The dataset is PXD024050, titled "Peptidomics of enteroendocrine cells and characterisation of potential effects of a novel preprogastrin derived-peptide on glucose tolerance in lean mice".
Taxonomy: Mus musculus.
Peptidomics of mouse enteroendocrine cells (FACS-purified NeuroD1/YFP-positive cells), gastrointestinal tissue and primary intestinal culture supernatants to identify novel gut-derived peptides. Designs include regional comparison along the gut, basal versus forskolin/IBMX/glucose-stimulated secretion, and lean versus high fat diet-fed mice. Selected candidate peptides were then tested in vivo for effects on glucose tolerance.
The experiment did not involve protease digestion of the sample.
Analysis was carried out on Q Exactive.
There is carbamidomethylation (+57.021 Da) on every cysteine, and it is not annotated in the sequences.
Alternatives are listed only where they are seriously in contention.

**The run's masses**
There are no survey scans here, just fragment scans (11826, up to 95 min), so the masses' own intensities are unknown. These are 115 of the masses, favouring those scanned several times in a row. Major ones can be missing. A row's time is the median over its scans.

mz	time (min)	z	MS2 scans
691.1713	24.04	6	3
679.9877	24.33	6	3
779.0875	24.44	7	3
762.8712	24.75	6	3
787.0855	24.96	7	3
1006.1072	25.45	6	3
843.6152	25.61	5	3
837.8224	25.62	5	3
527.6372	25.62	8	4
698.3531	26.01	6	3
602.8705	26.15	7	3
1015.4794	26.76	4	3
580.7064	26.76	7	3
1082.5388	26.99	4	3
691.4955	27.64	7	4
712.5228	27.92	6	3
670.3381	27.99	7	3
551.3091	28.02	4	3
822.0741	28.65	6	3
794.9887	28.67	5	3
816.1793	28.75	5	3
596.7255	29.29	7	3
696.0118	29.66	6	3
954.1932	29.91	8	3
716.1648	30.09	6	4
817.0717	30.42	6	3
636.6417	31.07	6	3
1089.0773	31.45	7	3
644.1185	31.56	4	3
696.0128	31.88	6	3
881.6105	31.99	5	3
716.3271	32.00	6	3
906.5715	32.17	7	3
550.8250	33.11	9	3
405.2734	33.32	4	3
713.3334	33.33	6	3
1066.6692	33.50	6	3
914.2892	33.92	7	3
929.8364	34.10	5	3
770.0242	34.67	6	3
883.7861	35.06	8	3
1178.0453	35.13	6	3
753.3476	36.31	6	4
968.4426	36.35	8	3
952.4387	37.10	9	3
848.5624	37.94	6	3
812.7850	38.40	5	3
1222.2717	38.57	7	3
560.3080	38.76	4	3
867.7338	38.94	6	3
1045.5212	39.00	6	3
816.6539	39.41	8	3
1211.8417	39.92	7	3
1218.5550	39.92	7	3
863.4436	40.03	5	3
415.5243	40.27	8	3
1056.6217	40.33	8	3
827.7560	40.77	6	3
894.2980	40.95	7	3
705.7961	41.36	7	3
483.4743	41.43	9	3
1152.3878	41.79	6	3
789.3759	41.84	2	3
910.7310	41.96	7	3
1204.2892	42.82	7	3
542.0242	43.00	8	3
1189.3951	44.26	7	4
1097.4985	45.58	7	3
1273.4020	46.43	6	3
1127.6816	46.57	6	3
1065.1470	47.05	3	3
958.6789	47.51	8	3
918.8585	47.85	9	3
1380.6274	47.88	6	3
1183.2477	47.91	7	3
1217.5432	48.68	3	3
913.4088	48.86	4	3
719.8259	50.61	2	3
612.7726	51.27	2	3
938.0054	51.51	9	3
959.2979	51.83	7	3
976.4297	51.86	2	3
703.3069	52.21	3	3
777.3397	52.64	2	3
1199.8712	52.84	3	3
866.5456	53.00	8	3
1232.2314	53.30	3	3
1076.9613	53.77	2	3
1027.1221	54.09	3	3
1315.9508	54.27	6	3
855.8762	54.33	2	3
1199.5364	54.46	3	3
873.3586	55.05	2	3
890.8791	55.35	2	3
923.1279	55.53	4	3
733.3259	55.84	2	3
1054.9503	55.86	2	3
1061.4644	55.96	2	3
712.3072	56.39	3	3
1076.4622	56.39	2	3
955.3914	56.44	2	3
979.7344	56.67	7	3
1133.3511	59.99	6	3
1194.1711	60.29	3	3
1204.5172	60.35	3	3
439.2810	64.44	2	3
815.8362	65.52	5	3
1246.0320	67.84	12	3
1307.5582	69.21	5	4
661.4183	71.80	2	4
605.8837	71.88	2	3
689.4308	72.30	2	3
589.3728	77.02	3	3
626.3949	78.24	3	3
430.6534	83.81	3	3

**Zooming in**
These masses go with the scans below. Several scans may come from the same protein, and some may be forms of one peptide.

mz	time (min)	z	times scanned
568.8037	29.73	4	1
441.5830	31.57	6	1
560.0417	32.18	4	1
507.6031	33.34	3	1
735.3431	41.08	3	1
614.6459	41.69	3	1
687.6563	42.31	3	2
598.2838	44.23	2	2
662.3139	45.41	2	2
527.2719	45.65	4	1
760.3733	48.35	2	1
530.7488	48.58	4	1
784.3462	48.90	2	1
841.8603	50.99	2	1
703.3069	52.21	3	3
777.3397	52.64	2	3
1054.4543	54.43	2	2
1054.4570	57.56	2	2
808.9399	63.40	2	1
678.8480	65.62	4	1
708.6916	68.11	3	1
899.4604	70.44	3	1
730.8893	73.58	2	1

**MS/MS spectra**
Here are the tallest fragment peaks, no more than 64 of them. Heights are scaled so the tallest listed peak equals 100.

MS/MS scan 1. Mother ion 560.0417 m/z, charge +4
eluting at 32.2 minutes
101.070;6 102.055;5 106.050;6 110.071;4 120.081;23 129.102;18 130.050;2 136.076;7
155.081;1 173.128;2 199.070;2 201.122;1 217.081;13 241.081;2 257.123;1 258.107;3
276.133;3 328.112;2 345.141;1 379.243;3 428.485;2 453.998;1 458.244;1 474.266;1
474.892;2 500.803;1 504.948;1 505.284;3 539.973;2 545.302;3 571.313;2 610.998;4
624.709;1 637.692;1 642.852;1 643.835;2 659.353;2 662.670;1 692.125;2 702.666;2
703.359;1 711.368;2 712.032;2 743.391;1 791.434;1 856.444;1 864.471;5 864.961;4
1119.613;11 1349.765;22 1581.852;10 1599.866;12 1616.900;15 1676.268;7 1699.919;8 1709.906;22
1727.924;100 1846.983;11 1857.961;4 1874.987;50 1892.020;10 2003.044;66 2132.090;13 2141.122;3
Ranked matches: {"[Acetyl]-SRPVRNRKVVDYSQFQES": "fairly confident"}
From: Nuclear ubiquitous casein and cyclin-dependent kinase substrate 1 (Nucks1, Q80XU3)
Peak identities:
- y1, 106.050
- y17³⁺, 703.359
- b1, 130.050
- b11, 1349.765
- b12³⁺, 504.948
- b13, 1599.866
- b14, 1727.924
- b14²⁺, 864.471
- b15, 1874.987
- b16, 2003.044
- b17, 2132.090
- b17³⁺, 711.368
- y2-H2O, 217.081
- y3-H2O, 345.141
- b13-H2O, 1581.852
- b13-H2O²⁺, 791.434
- b14-H2O, 1709.906
- b15-NH3, 1857.961
- a1, 102.055
- a14, 1699.919
- internal QE, 258.107
- internal QF, 276.133
- Q immonium, 101.070
- F immonium, 120.081
- Y immonium, 136.076

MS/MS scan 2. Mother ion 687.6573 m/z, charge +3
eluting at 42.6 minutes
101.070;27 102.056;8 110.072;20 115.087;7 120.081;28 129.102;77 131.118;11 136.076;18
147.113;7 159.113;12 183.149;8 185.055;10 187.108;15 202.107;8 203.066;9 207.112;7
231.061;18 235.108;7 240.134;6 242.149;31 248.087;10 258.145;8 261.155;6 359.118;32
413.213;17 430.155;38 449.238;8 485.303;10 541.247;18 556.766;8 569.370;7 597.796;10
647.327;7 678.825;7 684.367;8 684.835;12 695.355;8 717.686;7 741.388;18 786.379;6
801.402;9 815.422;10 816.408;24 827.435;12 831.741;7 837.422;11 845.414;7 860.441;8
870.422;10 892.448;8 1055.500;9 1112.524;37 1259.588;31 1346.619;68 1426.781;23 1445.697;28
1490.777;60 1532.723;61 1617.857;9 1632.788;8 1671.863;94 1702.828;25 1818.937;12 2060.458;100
Ranked matches: {"DDQAVSVSFGGQEGSALHEK": "confident"}
From: Alpha-defensin 21 (Defa21, Q8C1P2)
Peak identities:
- y1, 147.113
- y3, 413.213
- y3²⁺, 207.112
- y6, 684.367
- y7, 741.388
- y8, 870.422
- y10, 1055.500
- y11, 1112.524
- y11²⁺, 556.766
- y12, 1259.588
- y13, 1346.619
- y14, 1445.697
- y15, 1532.723
- y16²⁺, 816.408
- y17, 1702.828
- b2, 231.061
- b3, 359.118
- b4, 430.155
- y1-H2O, 129.102
- y2-H2O, 258.145
- a2, 203.066
- internal VS-CO, 159.113
- internal VS, 187.108
- internal SF, 235.108
- Q immonium, 101.070
- E immonium, 102.056
- H immonium, 110.072
- F immonium, 120.081

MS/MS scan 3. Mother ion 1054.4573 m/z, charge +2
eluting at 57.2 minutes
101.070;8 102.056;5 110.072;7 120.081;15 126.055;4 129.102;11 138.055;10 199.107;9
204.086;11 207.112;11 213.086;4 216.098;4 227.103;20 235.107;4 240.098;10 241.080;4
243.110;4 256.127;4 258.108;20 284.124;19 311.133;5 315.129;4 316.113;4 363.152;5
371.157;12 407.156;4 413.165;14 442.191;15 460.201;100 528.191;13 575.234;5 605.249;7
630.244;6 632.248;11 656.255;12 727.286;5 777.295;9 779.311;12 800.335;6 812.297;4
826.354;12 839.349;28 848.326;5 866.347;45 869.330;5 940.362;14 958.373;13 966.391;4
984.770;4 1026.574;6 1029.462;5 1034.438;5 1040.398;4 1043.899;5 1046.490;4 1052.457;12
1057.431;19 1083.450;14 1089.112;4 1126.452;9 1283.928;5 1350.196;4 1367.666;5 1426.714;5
Ranked matches: {"EQPGEEDQAVSVSFGGQEGSA": "fairly confident"}
From: Alpha-defensin 22 (Defa22, Q8C1N8)
Peak identities:
- y4, 363.152
- y7, 605.249
- y9, 839.349
- b2, 258.108
- b10, 1083.450
- y3-H2O, 216.098
- b2-H2O, 240.098
- b2-NH3, 241.080
- b9-H2O, 966.391
- a1, 102.056
- Q immonium, 101.070
- F immonium, 120.081

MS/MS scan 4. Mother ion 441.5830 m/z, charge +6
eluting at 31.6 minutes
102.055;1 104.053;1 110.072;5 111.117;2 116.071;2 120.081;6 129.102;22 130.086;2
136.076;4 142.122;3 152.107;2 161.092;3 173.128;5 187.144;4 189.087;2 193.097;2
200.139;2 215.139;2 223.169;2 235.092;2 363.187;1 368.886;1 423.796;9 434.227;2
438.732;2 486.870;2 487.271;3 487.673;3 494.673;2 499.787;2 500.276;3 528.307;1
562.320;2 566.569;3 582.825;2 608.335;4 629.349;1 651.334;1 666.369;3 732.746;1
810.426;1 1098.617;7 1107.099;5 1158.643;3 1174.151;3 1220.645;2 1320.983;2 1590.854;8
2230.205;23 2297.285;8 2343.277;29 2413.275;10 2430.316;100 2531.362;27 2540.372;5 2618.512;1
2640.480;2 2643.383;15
Ranked matches: {"LTSLNLERKARLREEAAMKAKTD": "fairly confident"}
From: Protein FAM162A (Fam162a, Q9D6U8)
Peak identities:
- y2, 235.092
- y3, 363.187
- y4, 434.227
- y5, 562.320
- y19, 2230.205
- y20, 2343.277
- y21, 2430.316
- y22, 2531.362
- b2, 215.139
- b9²⁺, 528.307
- y19-NH3²⁺, 1107.099
- y21-NH3, 2413.275
- a2, 187.144
- internal TS-CO, 161.092
- internal TS, 189.087
- internal KA, 200.139
- E immonium, 102.055
- M immonium, 104.053

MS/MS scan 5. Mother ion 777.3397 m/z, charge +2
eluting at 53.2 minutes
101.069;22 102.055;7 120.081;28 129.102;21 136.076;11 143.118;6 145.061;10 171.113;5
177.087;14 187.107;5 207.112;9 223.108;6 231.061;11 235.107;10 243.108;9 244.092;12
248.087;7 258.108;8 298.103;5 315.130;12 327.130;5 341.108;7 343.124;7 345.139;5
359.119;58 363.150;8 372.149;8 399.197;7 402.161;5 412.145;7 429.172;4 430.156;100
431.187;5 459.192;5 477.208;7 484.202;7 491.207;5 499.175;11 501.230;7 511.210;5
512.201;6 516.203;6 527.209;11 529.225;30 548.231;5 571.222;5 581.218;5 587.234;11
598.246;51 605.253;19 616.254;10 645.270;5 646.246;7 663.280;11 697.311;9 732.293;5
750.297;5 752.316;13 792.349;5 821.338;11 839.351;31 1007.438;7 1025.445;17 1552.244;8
Relative to scan 2, the neutral mass is about 507.29 Da lighter. The peaks in common include that scan's b2, b3 and b4. Shifted by that mass: scan 2's y6 to 177.087 (y2 here), y11 to 605.253 (y7 here), y12 to 752.316 (y8 here), y13 to 839.351 (y9 here), y15 to 1025.445 (y11 here).
Ranked matches: {"DDQAVSVSFGGQEGSA": "confident"}
From: Alpha-defensin 21 (Defa21, Q8C1P2)
Peak identities:
- y2, 177.087
- y4, 363.150
- y5, 491.207
- y6, 548.231
- y7, 605.253
- y8, 752.316
- y9, 839.351
- y11, 1025.445
- b2, 231.061
- b3, 359.119
- b4, 430.156
- b5, 529.225
- b6, 616.254
- y4-H2O, 345.139
- y7-H2O, 587.234
- y9-H2O, 821.338
- y11-H2O, 1007.438
- b3-H2O, 341.108
- b4-H2O, 412.145
- b5-H2O, 511.210
- b5-NH3, 512.201
- b6-H2O, 598.246
- b7-H2O, 697.311
- a4, 402.161
- a5, 501.230
- internal AV-CO, 143.118
- internal GS, 145.061
- internal AV, 171.113
- internal VS, 187.107
- internal SF-CO, 207.112
- internal SF, 235.107
- internal GGQ, 243.108
- internal DQ, 244.092
- internal QE, 258.108
- internal DQA, 315.130
- internal GGQE, 372.149
- Q immonium, 101.069
- E immonium, 102.055
- F immonium, 120.081

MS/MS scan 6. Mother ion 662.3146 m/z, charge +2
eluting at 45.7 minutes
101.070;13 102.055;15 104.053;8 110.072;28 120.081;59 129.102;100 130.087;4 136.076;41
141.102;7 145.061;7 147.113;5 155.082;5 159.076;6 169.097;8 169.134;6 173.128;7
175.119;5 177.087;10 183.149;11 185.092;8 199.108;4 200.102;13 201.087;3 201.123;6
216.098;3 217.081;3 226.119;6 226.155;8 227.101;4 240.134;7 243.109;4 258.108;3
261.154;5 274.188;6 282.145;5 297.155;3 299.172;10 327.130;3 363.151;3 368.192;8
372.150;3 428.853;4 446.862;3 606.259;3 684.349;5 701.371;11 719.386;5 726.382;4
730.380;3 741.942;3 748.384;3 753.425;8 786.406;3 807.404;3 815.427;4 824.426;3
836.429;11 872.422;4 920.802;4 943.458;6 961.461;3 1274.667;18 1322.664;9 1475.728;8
Relative to scan 5, the neutral mass is about 230.05 Da lighter. Recurring here: that scan's y2 and y4. Moved by the same mass: scan 5's b4 to 200.102 (b2 here), b5 to 299.172 (b3 here).
Ranked matches: {"QAVSVSFGGQEGSA": "fairly confident"}
From: Alpha-defensin 22 (Defa22, Q8C1N8) (or a close relative)
Peak identities:
- y2, 177.087
- y4, 363.151
- b2, 200.102
- b3, 299.172
- b7, 719.386
- b10, 961.461
- y2-H2O, 159.076
- y3-H2O, 216.098
- b3-NH3, 282.145
- b4-H2O, 368.192
- b7-H2O, 701.371
- b10-H2O, 943.458
- a1, 101.070
- internal GGQ, 243.109
- internal GGQE, 372.150
- E immonium, 102.055
- F immonium, 120.081

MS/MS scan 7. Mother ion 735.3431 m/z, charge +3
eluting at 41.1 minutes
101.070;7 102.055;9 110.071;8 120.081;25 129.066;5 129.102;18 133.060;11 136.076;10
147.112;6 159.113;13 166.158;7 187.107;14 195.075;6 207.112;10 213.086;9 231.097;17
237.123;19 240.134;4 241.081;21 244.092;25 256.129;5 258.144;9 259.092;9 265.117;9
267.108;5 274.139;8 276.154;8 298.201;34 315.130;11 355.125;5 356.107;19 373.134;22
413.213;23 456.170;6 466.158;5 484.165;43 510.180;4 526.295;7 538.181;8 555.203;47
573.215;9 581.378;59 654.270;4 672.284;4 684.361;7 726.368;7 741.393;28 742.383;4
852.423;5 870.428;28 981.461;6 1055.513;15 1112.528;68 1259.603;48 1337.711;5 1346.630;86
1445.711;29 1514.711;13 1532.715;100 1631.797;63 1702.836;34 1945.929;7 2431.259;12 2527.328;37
Ranked matches: {"EEDQAVSVSFGGQEGSALHEK": "confident"}
From: Alpha-defensin 22 (Defa22, Q8C1N8)
Peak identities:
- y1, 147.112
- y2, 276.154
- y3, 413.213
- y3²⁺, 207.112
- y4, 526.295
- y6, 684.361
- y7, 741.393
- y8, 870.428
- y10, 1055.513
- y11, 1112.528
- y12, 1259.603
- y13, 1346.630
- y14, 1445.711
- y15, 1532.715
- y16, 1631.797
- y17, 1702.836
- y19, 1945.929
- b2, 259.092
- b5, 573.215
- b6, 672.284
- y1-H2O, 129.102
- y2-H2O, 258.144
- y8-H2O, 852.423
- y9-NH3, 981.461
- y15-H2O, 1514.711
- b2-H2O, 241.081
- b3-H2O, 356.107
- b4-H2O, 484.165
- b5-H2O, 555.203
- b6-H2O, 654.270
- a1, 102.055
- a2, 231.097
- internal VS-CO, 159.113
- internal VS, 187.107
- internal DQ, 244.092
- internal SVS-H2O, 256.129
- internal HE, 267.108
- internal SVS, 274.139
- internal DQA, 315.130
- internal EDQ-H2O, 355.125
- internal EDQ, 373.134
- Q immonium, 101.070
- H immonium, 110.071
- F immonium, 120.081

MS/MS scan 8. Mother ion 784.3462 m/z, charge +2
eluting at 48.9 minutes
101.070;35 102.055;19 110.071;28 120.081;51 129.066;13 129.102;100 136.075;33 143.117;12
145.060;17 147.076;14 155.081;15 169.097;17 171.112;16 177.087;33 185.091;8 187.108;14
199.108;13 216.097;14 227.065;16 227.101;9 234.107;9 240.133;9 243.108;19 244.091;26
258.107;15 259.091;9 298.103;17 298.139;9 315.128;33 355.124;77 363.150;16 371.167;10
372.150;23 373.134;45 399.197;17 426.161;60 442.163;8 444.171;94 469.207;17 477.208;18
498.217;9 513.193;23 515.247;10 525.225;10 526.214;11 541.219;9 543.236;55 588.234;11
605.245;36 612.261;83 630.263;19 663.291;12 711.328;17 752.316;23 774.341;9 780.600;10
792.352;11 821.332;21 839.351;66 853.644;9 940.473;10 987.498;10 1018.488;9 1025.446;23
Compared with scan 6, this peptide measures about 244.06 Da heavier. Recurring here: scan 6's y2 and y4. Moved by the same mass: scan 6's b2 to 444.171 (b4 here), b3 to 543.236 (b5 here).
Ranked matches: {"EDQAVSVSFGGQEGSA": "confident"}
From: Alpha-defensin 22 (Defa22, Q8C1N8)
Peak identities:
- y2, 177.087
- y3, 234.107
- y4, 363.150
- y7, 605.245
- y8, 752.316
- y9, 839.351
- y11, 1025.446
- b3, 373.134
- b4, 444.171
- b5, 543.236
- b6, 630.263
- y3-H2O, 216.097
- y7-NH3, 588.234
- y9-H2O, 821.332
- b2-H2O, 227.065
- b3-H2O, 355.124
- b4-H2O, 426.161
- b5-H2O, 525.225
- b5-NH3, 526.214
- b6-H2O, 612.261
- b7-H2O, 711.328
- a1, 102.055
- a5, 515.247
- internal AV-CO, 143.117
- internal GS, 145.060
- internal VS-H2O, 169.097
- internal AV, 171.112
- internal VS, 187.108
- internal GGQ, 243.108
- internal DQ, 244.091
- internal QE, 258.107
- internal DQA, 315.128
- internal GGQE, 372.150
- Q immonium, 101.070
- F immonium, 120.081

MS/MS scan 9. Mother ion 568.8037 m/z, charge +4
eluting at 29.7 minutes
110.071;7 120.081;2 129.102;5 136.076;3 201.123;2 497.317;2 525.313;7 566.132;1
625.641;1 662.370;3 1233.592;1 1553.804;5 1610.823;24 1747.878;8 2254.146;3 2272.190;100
Ranked matches: {"RAPSIHGGSGGRGVSVSSTRFVT": "tentative"}
From: Keratin, type I cytoskeletal 19 (Krt19, P19001) (or a close relative), if the peptide is right
Peak identities:
- y16, 1553.804
- y17, 1610.823
- y18, 1747.878
- b5, 525.313
- b6, 662.370
- y2-H2O, 201.123
- a5, 497.317
- parent, 2272.190
- H immonium, 110.071
- F immonium, 120.081

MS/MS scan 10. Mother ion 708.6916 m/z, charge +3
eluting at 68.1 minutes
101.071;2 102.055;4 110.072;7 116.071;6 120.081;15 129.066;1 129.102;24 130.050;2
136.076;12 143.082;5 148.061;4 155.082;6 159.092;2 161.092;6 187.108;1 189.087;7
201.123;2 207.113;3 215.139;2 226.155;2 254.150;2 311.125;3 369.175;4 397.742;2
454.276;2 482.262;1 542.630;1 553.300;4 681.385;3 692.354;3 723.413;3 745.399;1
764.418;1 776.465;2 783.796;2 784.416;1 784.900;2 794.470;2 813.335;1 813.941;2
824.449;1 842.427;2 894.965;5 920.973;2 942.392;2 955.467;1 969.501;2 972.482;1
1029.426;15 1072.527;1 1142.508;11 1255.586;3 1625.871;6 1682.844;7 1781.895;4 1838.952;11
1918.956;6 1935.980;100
Ranked matches: {"STPGVDLAKILSEMRSQYE": "confident"}
From: Keratin, type I cytoskeletal 19 (Krt19, P19001) (or a close relative)
Peak identities:
- y1, 148.061
- y2, 311.125
- y7, 942.392
- y8, 1029.426
- y9, 1142.508
- y10, 1255.586
- y11²⁺, 692.354
- y13²⁺, 784.416
- y14, 1682.844
- y15, 1781.895
- y16, 1838.952
- y17, 1935.980
- b2, 189.087
- y1-H2O, 130.050
- y17-NH3, 1918.956
- a2, 161.092
- internal PG, 155.082
- internal LS, 201.123
- internal PGV, 254.150
- internal PGVD, 369.175
- internal PGVDL, 482.262
- internal PGVDLA, 553.300
- Q immonium, 101.071
- E immonium, 102.055
- Y immonium, 136.076

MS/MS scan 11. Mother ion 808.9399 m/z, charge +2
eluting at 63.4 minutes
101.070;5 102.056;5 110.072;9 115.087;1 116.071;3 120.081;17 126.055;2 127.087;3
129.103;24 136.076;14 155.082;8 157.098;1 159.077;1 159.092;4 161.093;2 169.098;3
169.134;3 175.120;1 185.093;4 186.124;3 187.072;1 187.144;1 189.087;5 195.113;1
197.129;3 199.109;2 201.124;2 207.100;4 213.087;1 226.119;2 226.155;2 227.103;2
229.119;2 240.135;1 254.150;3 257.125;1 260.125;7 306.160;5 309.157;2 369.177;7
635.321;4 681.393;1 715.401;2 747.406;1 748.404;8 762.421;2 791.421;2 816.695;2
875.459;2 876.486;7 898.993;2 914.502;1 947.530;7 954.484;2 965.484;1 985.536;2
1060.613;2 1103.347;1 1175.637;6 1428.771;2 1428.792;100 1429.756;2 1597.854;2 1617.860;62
Compared with scan 10, the neutral mass is about 507.19 Da lighter. Shared peaks include that scan's b2. Moved by the same mass: scan 10's y9 to 635.321 (y5 here), y10 to 748.404 (y6 here), y14 to 1175.637 (y10 here), y17 to 1428.792 (y13 here).
Ranked matches: {"STPGVDLAKILSEMR": "confident"}
From: Keratin, type I cytoskeletal 19 (Krt19, P19001) (or a close relative)
Peak identities:
- y1, 175.120
- y2, 306.160
- y5, 635.321
- y6, 748.404
- y7, 876.486
- y8, 947.530
- y9, 1060.613
- y10, 1175.637
- y13, 1428.792
- b2, 189.087
- a2, 161.093
- internal PGV, 254.150
- internal PGVD, 369.177
- E immonium, 102.056

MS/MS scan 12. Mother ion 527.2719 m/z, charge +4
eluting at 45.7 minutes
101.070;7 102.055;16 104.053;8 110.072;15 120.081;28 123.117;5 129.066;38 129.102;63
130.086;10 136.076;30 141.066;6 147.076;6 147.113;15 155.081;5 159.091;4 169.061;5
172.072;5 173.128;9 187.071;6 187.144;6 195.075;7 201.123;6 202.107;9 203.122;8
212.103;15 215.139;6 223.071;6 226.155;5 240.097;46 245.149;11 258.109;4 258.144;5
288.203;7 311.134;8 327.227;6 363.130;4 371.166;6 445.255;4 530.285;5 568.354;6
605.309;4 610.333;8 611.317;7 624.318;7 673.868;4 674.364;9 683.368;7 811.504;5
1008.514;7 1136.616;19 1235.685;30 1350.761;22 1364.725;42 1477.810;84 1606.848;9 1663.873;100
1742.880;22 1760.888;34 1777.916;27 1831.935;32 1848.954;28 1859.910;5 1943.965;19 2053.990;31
Ranked matches: {"EQANGELEVKIRDWYQK": "confident"}
From: Keratin, type I cytoskeletal 19 (Krt19, P19001) (or a close relative)
Peak identities:
- y1, 147.113
- y4, 624.318
- y7, 1008.514
- y8, 1136.616
- y9, 1235.685
- y10, 1364.725
- y11, 1477.810
- y12, 1606.848
- y13, 1663.873
- y14, 1777.916
- y15, 1848.954
- b2, 258.109
- y1-H2O, 129.102
- y1-NH3, 130.086
- y2-NH3, 258.144
- y10-H2O²⁺, 673.868
- y14-NH3, 1760.888
- y15-NH3, 1831.935
- b2-H2O, 240.097
- b3-H2O, 311.134
- a1, 102.055
- internal GE-H2O, 169.061
- internal NG, 172.072
- internal GE, 187.071
- internal QANG, 371.166
- Q immonium, 101.070
- Y immonium, 136.076
- W immonium, 159.091

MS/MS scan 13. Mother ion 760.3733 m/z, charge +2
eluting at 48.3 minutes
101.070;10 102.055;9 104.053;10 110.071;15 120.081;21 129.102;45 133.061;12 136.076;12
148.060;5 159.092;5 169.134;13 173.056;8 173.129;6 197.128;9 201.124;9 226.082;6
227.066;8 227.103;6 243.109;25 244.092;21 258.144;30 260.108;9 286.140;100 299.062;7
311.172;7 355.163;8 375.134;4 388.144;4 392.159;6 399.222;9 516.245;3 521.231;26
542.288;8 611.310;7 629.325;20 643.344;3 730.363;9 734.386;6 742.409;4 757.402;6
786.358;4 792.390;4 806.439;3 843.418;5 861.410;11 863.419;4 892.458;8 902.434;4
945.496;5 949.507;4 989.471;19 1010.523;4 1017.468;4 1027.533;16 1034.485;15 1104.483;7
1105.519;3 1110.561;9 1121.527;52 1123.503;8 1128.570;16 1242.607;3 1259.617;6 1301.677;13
Ranked matches: {"DGLLSGNEKITMQN": "confident"}
From: Keratin, type I cytoskeletal 19 (Krt19, P19001) (or a close relative)
Peak identities:
- y1, 133.061
- y3, 392.159
- y6, 734.386
- y7, 863.419
- y9, 1034.485
- y10, 1121.527
- b2, 173.056
- b3, 286.140
- b4, 399.222
- b8, 786.358
- b10, 1027.533
- b11, 1128.570
- b12, 1259.617
- y2-H2O, 243.109
- y2-NH3, 244.092
- y3-NH3, 375.134
- y9-NH3, 1017.468
- y10-NH3, 1104.483
- b10-NH3, 1010.523
- b11-H2O, 1110.561
- b12-NH3, 1242.607
- a3, 258.144
- internal LS-CO, 173.129
- internal LS, 201.124
- internal MQ, 260.108
- internal SGNE, 388.144
- Q immonium, 101.070
- E immonium, 102.055
- M immonium, 104.053

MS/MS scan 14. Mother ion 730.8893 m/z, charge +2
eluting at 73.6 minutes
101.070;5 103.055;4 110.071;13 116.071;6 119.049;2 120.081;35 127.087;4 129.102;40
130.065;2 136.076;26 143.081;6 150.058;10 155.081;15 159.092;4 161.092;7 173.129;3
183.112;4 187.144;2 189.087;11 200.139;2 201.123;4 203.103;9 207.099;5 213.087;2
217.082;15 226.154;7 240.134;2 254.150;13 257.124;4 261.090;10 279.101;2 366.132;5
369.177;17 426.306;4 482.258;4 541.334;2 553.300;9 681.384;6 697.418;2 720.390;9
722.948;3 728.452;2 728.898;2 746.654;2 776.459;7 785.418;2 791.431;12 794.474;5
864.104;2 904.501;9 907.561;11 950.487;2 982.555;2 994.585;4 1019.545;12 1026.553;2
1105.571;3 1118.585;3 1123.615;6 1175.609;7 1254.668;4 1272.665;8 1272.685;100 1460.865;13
Relative to scan 11, the neutral mass is about 156.10 Da lighter. Recurring here: that scan's b2. Moved by the same mass: scan 11's y2 to 150.058 (y1 here), y7 to 720.390 (y6 here), y8 to 791.431 (y7 here), y10 to 1019.545 (y9 here), y13 to 1272.685 (y12 here).
Ranked matches: {"STPGVDLAKILSEM": "confident"}
From: Keratin, type I cytoskeletal 19 (Krt19, P19001) (or a close relative)
Peak identities:
- y1, 150.058
- y2, 279.101
- y3, 366.132
- y6, 720.390
- y7, 791.431
- y9, 1019.545
- y12, 1272.685
- b2, 189.087
- b10, 982.555
- y2-H2O, 261.090
- y12-H2O, 1254.668
- a2, 161.092
- internal PGV, 254.150
- internal PGVD, 369.177
- internal LAKI, 426.306
- internal PGVDL, 482.258
- internal PGVDLA, 553.300

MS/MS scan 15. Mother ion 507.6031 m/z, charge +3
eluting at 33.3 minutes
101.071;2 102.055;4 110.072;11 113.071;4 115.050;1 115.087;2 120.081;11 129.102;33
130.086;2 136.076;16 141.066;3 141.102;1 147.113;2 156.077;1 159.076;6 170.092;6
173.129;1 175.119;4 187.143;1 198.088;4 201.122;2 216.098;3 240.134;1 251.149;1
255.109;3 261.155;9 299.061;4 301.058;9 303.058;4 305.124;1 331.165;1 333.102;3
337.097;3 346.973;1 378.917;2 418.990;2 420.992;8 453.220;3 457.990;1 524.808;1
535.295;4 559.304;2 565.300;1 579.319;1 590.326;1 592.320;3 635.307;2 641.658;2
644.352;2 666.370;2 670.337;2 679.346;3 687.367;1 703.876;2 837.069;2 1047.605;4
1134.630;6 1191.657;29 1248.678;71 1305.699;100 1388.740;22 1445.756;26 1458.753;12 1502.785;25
Ranked matches: {"GGTGGGSVRIGSGGVFR": "confident"}
From: Keratin, type I cytoskeletal 19 (Krt19, P19001) (or a close relative)
Peak identities:
- y1, 175.119
- y5, 535.295
- y7, 679.346
- y10, 1047.605
- y11, 1134.630
- y12, 1191.657
- y13, 1248.678
- y14, 1305.699
- y15²⁺, 703.876
- b2, 115.050
- b3, 216.098
- y11-NH3²⁺, 559.304
- y14-H2O²⁺, 644.352
- y15-H2O, 1388.740
- y16-H2O, 1445.756
- b3-H2O, 198.088
- b4-H2O, 255.109
- internal GT-H2O, 141.066
- internal GT, 159.076
- F immonium, 120.081

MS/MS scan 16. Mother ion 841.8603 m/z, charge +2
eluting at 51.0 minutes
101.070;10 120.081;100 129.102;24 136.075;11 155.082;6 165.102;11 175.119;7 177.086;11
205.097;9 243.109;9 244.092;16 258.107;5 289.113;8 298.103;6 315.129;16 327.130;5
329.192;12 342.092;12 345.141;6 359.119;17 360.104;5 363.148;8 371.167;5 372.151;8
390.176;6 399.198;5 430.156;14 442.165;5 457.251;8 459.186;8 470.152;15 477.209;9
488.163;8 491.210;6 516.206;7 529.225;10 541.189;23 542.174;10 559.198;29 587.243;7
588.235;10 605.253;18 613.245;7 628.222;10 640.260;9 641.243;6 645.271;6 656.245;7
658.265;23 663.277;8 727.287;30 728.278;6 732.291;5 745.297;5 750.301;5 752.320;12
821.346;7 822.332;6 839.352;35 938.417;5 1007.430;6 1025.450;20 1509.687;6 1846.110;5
Compared with scan 5, the neutral mass is about 129.04 Da heavier. Recurring here: that scan's y2, y4, y5, y7, y8, y9 and y11. Moved by the same mass: that scan's b2 to 360.104 (b3 here), b3 to 488.163 (b4 here), b4 to 559.198 (b5 here), b5 to 658.265 (b6 here), b6 to 745.297 (b7 here).
Ranked matches: {"EDDQAVSVSFGGQEGSA": "confident"}
From: Alpha-defensin 21 (Defa21, Q8C1P2)
Peak identities:
- y2, 177.086
- y4, 363.148
- y5, 491.210
- y7, 605.253
- y8, 752.320
- y9, 839.352
- y10, 938.417
- y11, 1025.450
- b3, 360.104
- b4, 488.163
- b5, 559.198
- b6, 658.265
- b7, 745.297
- y4-H2O, 345.141
- y7-H2O, 587.243
- y9-H2O, 821.346
- y9-NH3, 822.332
- b3-H2O, 342.092
- b4-H2O, 470.152
- b5-H2O, 541.189
- b5-NH3, 542.174
- b6-H2O, 640.260
- b6-NH3, 641.243
- b7-H2O, 727.287
- b7-NH3, 728.278
- internal FG, 205.097
- internal GGQ, 243.109
- internal DQ, 244.092
- internal QE, 258.107
- internal DQA, 315.129
- internal DDQ, 359.119
- internal GGQE, 372.151
- internal FGGQ, 390.176
- internal DDQA, 430.156
- Q immonium, 101.070
- F immonium, 120.081

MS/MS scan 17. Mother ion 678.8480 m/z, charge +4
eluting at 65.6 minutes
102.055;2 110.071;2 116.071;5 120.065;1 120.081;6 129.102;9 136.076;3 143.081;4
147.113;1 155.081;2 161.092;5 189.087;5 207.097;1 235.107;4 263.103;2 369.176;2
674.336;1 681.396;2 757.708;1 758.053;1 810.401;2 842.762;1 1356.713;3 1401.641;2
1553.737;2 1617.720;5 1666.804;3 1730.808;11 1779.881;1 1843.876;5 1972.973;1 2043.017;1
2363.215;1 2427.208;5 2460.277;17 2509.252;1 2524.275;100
Relative to scan 10, the neutral mass is about 588.31 Da heavier. The peaks in common include that scan's b2. Shifted by that mass: that scan's y8 to 1617.720 (y13 here), y9 to 1730.808 (y14 here), y10 to 1843.876 (y15 here), y17 to 2524.275 (y22 here).
Ranked matches: {"STPGVDLAKILSEMRSQYEIM[Oxidation]AEK": "tentative", "STPGVDLAKILSEM[Oxidation]RSQYEIMAEK": "doubtful"}
From: Keratin, type I cytoskeletal 19 (Krt19, P19001) (or a close relative)
Peak identities for the leading candidate:
- y1, 147.113
- y11, 1401.641
- y13, 1617.720
- y14, 1730.808
- y15, 1843.876
- y17, 2043.017
- y19³⁺, 757.708
- y21, 2427.208
- y22, 2524.275
- b2, 189.087
- y1-H2O, 129.102
- y14-CH4SO, 1666.804
- y15-CH4SO, 1779.881
- y21-CH4SO, 2363.215
- y22-CH4SO, 2460.277
- a2, 161.092
- parent-H2O⁴⁺, 674.336
- internal PG, 155.081
- internal PGVD, 369.176
- E immonium, 102.055
- Y immonium, 136.076

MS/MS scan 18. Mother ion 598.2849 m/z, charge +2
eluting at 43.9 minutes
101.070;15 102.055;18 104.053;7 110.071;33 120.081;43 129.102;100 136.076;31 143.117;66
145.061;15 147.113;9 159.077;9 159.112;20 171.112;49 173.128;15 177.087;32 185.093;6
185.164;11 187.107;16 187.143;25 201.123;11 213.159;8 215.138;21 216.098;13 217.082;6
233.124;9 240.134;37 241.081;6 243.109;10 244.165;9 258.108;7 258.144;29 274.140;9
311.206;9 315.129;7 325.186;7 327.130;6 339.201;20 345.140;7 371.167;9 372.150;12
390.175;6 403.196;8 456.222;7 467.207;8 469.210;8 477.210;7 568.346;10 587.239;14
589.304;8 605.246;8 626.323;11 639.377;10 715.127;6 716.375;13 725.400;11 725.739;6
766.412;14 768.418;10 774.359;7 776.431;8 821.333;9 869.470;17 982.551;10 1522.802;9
Compared with scan 5, the neutral mass is about 358.11 Da lighter. The peaks in common include scan 5's y2 and y7. Shifted by that mass: that scan's b5 to 171.112 (b2 here), b6 to 258.144 (b3 here).
Ranked matches: {"AVSVSFGGQEGSA": "fairly confident"}
From: Alpha-defensin 22 (Defa22, Q8C1N8) (or a close relative)
Peak identities:
- y2, 177.087
- y7, 605.246
- b2, 171.112
- b3, 258.144
- y2-H2O, 159.077
- y3-H2O, 216.098
- y4-H2O, 345.140
- y7-H2O, 587.239
- y9-H2O, 821.333
- b3-H2O, 240.134
- b4-H2O, 339.201
- a2, 143.117
- internal GGQ, 243.109
- internal SVS, 274.140
- internal GQE, 315.129
- internal GGQE, 372.150
- internal FGGQ, 390.175
- Q immonium, 101.070
- E immonium, 102.055
- F immonium, 120.081

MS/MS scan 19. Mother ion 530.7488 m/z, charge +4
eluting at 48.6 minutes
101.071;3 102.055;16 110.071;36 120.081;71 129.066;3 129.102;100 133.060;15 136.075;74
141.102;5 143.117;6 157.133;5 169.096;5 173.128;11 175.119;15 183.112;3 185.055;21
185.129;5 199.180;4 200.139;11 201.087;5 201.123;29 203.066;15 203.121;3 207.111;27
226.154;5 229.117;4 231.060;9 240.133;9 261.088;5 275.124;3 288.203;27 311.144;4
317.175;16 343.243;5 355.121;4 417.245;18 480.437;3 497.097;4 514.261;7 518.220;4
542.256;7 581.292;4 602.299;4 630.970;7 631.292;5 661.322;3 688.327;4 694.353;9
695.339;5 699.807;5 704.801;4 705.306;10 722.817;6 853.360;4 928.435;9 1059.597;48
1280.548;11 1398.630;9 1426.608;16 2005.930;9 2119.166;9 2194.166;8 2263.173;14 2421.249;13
Ranked matches: {"DDMEKIWHHSFYNELR": "fairly confident"}
From: Actin, aortic smooth muscle (Acta2, P62737) (or a close relative)
Peak identities:
- y1, 175.119
- y2, 288.203
- y3, 417.245
- y5, 694.353
- b2, 231.060
- b11, 1426.608
- y4-NH3, 514.261
- b11-H2O²⁺, 704.801
- b11-NH3²⁺, 705.306
- a2, 203.066
- a11, 1398.630
- E immonium, 102.055
- H immonium, 110.071
- F immonium, 120.081
- Y immonium, 136.075

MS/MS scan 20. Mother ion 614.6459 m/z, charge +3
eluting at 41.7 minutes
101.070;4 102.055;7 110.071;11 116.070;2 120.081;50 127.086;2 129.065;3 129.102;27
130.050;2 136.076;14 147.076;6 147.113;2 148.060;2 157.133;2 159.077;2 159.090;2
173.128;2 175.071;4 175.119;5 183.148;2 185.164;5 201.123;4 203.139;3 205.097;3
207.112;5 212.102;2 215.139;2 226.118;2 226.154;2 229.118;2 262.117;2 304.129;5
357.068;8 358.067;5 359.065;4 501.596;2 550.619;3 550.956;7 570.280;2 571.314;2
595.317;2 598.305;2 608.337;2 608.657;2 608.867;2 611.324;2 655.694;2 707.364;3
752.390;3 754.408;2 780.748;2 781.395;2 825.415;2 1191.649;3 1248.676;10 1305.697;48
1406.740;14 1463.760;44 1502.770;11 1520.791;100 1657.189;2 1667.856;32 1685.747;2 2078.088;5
Compared with scan 15, the neutral mass is about 321.13 Da heavier. Shared peaks include that scan's y1, y12, y13 and y14.
Ranked matches: {"SSFGGTGGGSVRIGSGGVFR": "fairly confident"}
From: Keratin, type I cytoskeletal 19 (Krt19, P19001) (or a close relative)
Peak identities:
- y1, 175.119
- y12, 1191.649
- y13, 1248.676
- y14, 1305.697
- y15, 1406.740
- y16, 1463.760
- y17, 1520.791
- y18, 1667.856
- b2, 175.071
- y17-H2O, 1502.770
- y17-NH3²⁺, 752.390
- b3-H2O, 304.129
- b19-H2O²⁺, 825.415
- a2, 147.076
- internal GT, 159.077
- internal FG, 205.097
- internal FGG, 262.117
- F immonium, 120.081

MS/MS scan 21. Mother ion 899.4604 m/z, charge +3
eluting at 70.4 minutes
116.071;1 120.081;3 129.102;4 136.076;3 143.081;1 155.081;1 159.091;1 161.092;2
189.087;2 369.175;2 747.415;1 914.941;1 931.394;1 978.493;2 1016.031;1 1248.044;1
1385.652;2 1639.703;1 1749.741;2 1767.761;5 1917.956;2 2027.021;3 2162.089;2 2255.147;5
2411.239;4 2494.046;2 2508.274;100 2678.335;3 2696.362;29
Against scan 10, the neutral mass is about 572.31 Da heavier. Recurring here: that scan's b2. Moved by the same mass, divided by the ion's charge: that scan's y11²⁺ to 978.493 (y16²⁺ here), y14 to 2255.147 (y19 here), y16 to 2411.239 (y21 here), y17 to 2508.274 (y22 here).
Ranked matches: {"STPGVDLAKILSEMRSQYEIMAEK": "fairly confident"}
From: Keratin, type I cytoskeletal 19 (Krt19, P19001) (or a close relative)
Peak identities:
- y11, 1385.652
- y16²⁺, 978.493
- y17, 2027.021
- y19, 2255.147
- y21, 2411.239
- y22, 2508.274
- b2, 189.087
- y1-H2O, 129.102
- a2, 161.092
- parent, 2696.362
- internal PG, 155.081
- internal PGVD, 369.175
- Y immonium, 136.076

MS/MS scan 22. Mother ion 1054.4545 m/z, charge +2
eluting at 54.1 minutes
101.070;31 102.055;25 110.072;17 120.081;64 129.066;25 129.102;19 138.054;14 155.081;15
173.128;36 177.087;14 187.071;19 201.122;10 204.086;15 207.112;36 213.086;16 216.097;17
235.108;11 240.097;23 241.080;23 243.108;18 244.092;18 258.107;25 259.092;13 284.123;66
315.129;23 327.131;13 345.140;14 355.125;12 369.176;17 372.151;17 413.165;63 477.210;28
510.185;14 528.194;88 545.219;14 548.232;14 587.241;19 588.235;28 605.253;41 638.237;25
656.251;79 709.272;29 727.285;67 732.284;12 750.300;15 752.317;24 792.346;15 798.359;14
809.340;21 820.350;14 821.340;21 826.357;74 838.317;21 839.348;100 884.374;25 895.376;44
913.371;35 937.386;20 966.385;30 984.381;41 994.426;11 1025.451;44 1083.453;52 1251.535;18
Same precursor as scan 3, but 3 min earlier. Shared peaks include that scan's b2, b10, y7 and y9.
Ranked matches: {"EQPGEEDQAVSVSFGGQEGSA": "leaning", "EQPGEDEQAVSVSFGGQEGSA": "doubtful"}
From: Alpha-defensin 22 (Defa22, Q8C1N8), if the peptide is right
Peak identities for the leading candidate:
- y2, 177.087
- y6, 548.232
- y7, 605.253
- y8, 752.317
- y9, 839.348
- y11, 1025.451
- b2, 258.107
- b9, 984.381
- b10, 1083.453
- y3-H2O, 216.097
- y4-H2O, 345.140
- y7-H2O, 587.241
- y9-H2O, 821.340
- b2-H2O, 240.097
- b2-NH3, 241.080
- b9-H2O, 966.385
- b12-H2O, 1251.535
- a1, 102.055
- internal GGQ, 243.108
- internal PGE, 284.123
- internal DQA, 315.129
- internal GGQE, 372.151
- internal PGEE, 413.165
- internal PGEED, 528.194
- internal PGEEDQ, 656.251
- Q immonium, 101.070
- F immonium, 120.081

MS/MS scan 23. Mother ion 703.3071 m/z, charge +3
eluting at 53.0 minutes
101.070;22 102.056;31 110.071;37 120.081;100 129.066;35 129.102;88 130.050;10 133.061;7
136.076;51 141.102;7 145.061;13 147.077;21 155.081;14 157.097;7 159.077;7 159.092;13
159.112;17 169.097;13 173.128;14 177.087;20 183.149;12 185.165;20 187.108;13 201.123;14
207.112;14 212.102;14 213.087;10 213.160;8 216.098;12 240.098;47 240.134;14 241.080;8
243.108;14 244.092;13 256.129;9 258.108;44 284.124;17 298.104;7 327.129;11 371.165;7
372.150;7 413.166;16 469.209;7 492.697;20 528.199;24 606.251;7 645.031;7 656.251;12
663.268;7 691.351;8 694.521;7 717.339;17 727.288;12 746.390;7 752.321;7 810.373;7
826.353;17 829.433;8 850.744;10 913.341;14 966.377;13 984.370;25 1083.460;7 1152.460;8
Compared with scan 8, the neutral mass is about 540.22 Da heavier. The peaks in common include scan 8's y2 and y8. Shifted by that mass: scan 8's b5 to 1083.460 (b10 here).
Ranked matches: {"EQPGEEDQAVSVSFGGQEGSA": "fairly confident"}
From: Alpha-defensin 22 (Defa22, Q8C1N8)
Peak identities:
- y2, 177.087
- y8, 752.321
- b2, 258.108
- b10, 1083.460
- y2-H2O, 159.077
- y3-H2O, 216.098
- b2-H2O, 240.098
- b2-NH3, 241.080
- b9-H2O, 966.377
- a1, 102.056
- internal GGQ, 243.108
- internal PGE, 284.124
- internal GGQE, 372.150
- internal PGEE, 413.166
- internal PGEEDQ, 656.251
- Q immonium, 101.070
- F immonium, 120.081

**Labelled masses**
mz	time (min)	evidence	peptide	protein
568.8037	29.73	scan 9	RAPSIHGGSGGRGVSVSSTRFVT (uncertain)	Krt19 (or a close relative), if the peptide is right
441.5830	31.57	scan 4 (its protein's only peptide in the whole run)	LTSLNLERKARLREEAAMKAKTD	Fam162a (rests on one peptide)
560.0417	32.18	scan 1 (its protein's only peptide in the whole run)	[Acetyl]-SRPVRNRKVVDYSQFQES	Nucks1 (rests on one peptide)
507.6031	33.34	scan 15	GGTGGGSVRIGSGGVFR	Krt19 (or a close relative)
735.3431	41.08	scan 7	EEDQAVSVSFGGQEGSALHEK	Defa22
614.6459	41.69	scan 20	SSFGGTGGGSVRIGSGGVFR	Krt19 (or a close relative)
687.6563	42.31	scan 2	DDQAVSVSFGGQEGSALHEK	Defa21
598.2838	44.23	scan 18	AVSVSFGGQEGSA	Defa22 (or a close relative)
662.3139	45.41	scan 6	QAVSVSFGGQEGSA	Defa22 (or a close relative)
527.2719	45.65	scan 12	EQANGELEVKIRDWYQK	Krt19 (or a close relative)
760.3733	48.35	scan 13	DGLLSGNEKITMQN	Krt19 (or a close relative)
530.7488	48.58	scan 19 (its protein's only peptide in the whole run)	DDMEKIWHHSFYNELR	Acta2 (or a close relative) (rests on one peptide)
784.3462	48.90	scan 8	EDQAVSVSFGGQEGSA	Defa22
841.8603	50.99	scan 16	EDDQAVSVSFGGQEGSA	Defa21
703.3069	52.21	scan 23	EQPGEEDQAVSVSFGGQEGSA	Defa22
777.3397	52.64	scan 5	DDQAVSVSFGGQEGSA	Defa21
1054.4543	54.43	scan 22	EQPGEEDQAVSVSFGGQEGSA (uncertain)	Defa22, if the peptide is right
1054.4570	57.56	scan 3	EQPGEEDQAVSVSFGGQEGSA	Defa22
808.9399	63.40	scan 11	STPGVDLAKILSEMR	Krt19 (or a close relative)
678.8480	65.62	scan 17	STPGVDLAKILSEMRSQYEIM[Oxidation]AEK (site uncertain)	Krt19 (or a close relative)
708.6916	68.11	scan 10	STPGVDLAKILSEMRSQYE	Krt19 (or a close relative)
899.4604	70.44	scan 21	STPGVDLAKILSEMRSQYEIMAEK	Krt19 (or a close relative)
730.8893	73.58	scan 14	STPGVDLAKILSEM	Krt19 (or a close relative)

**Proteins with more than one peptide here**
- Scans 2, 5 and 16: 3 peptides of Alpha-defensin 21 (Defa21, Q8C1P2). These scans cover residues 37-57 of its 93 residues.
- Scans 3, 6, 7, 8, 18 and 23: 5 peptides of Alpha-defensin 22 (Defa22, Q8C1N8). These scans cover residues 33-57 of its 93 residues. 2 of the peptides could also come from a close relative. Scan 22 may belong here too.
- Scans 10, 11, 12, 13, 14, 15, 17, 20 and 21: 8 peptides of Keratin, type I cytoskeletal 19 (Krt19, P19001). These scans cover residues 13-32, 76-89, 105-121 and 242-265 of its 403 residues. Scan 9 may belong here too.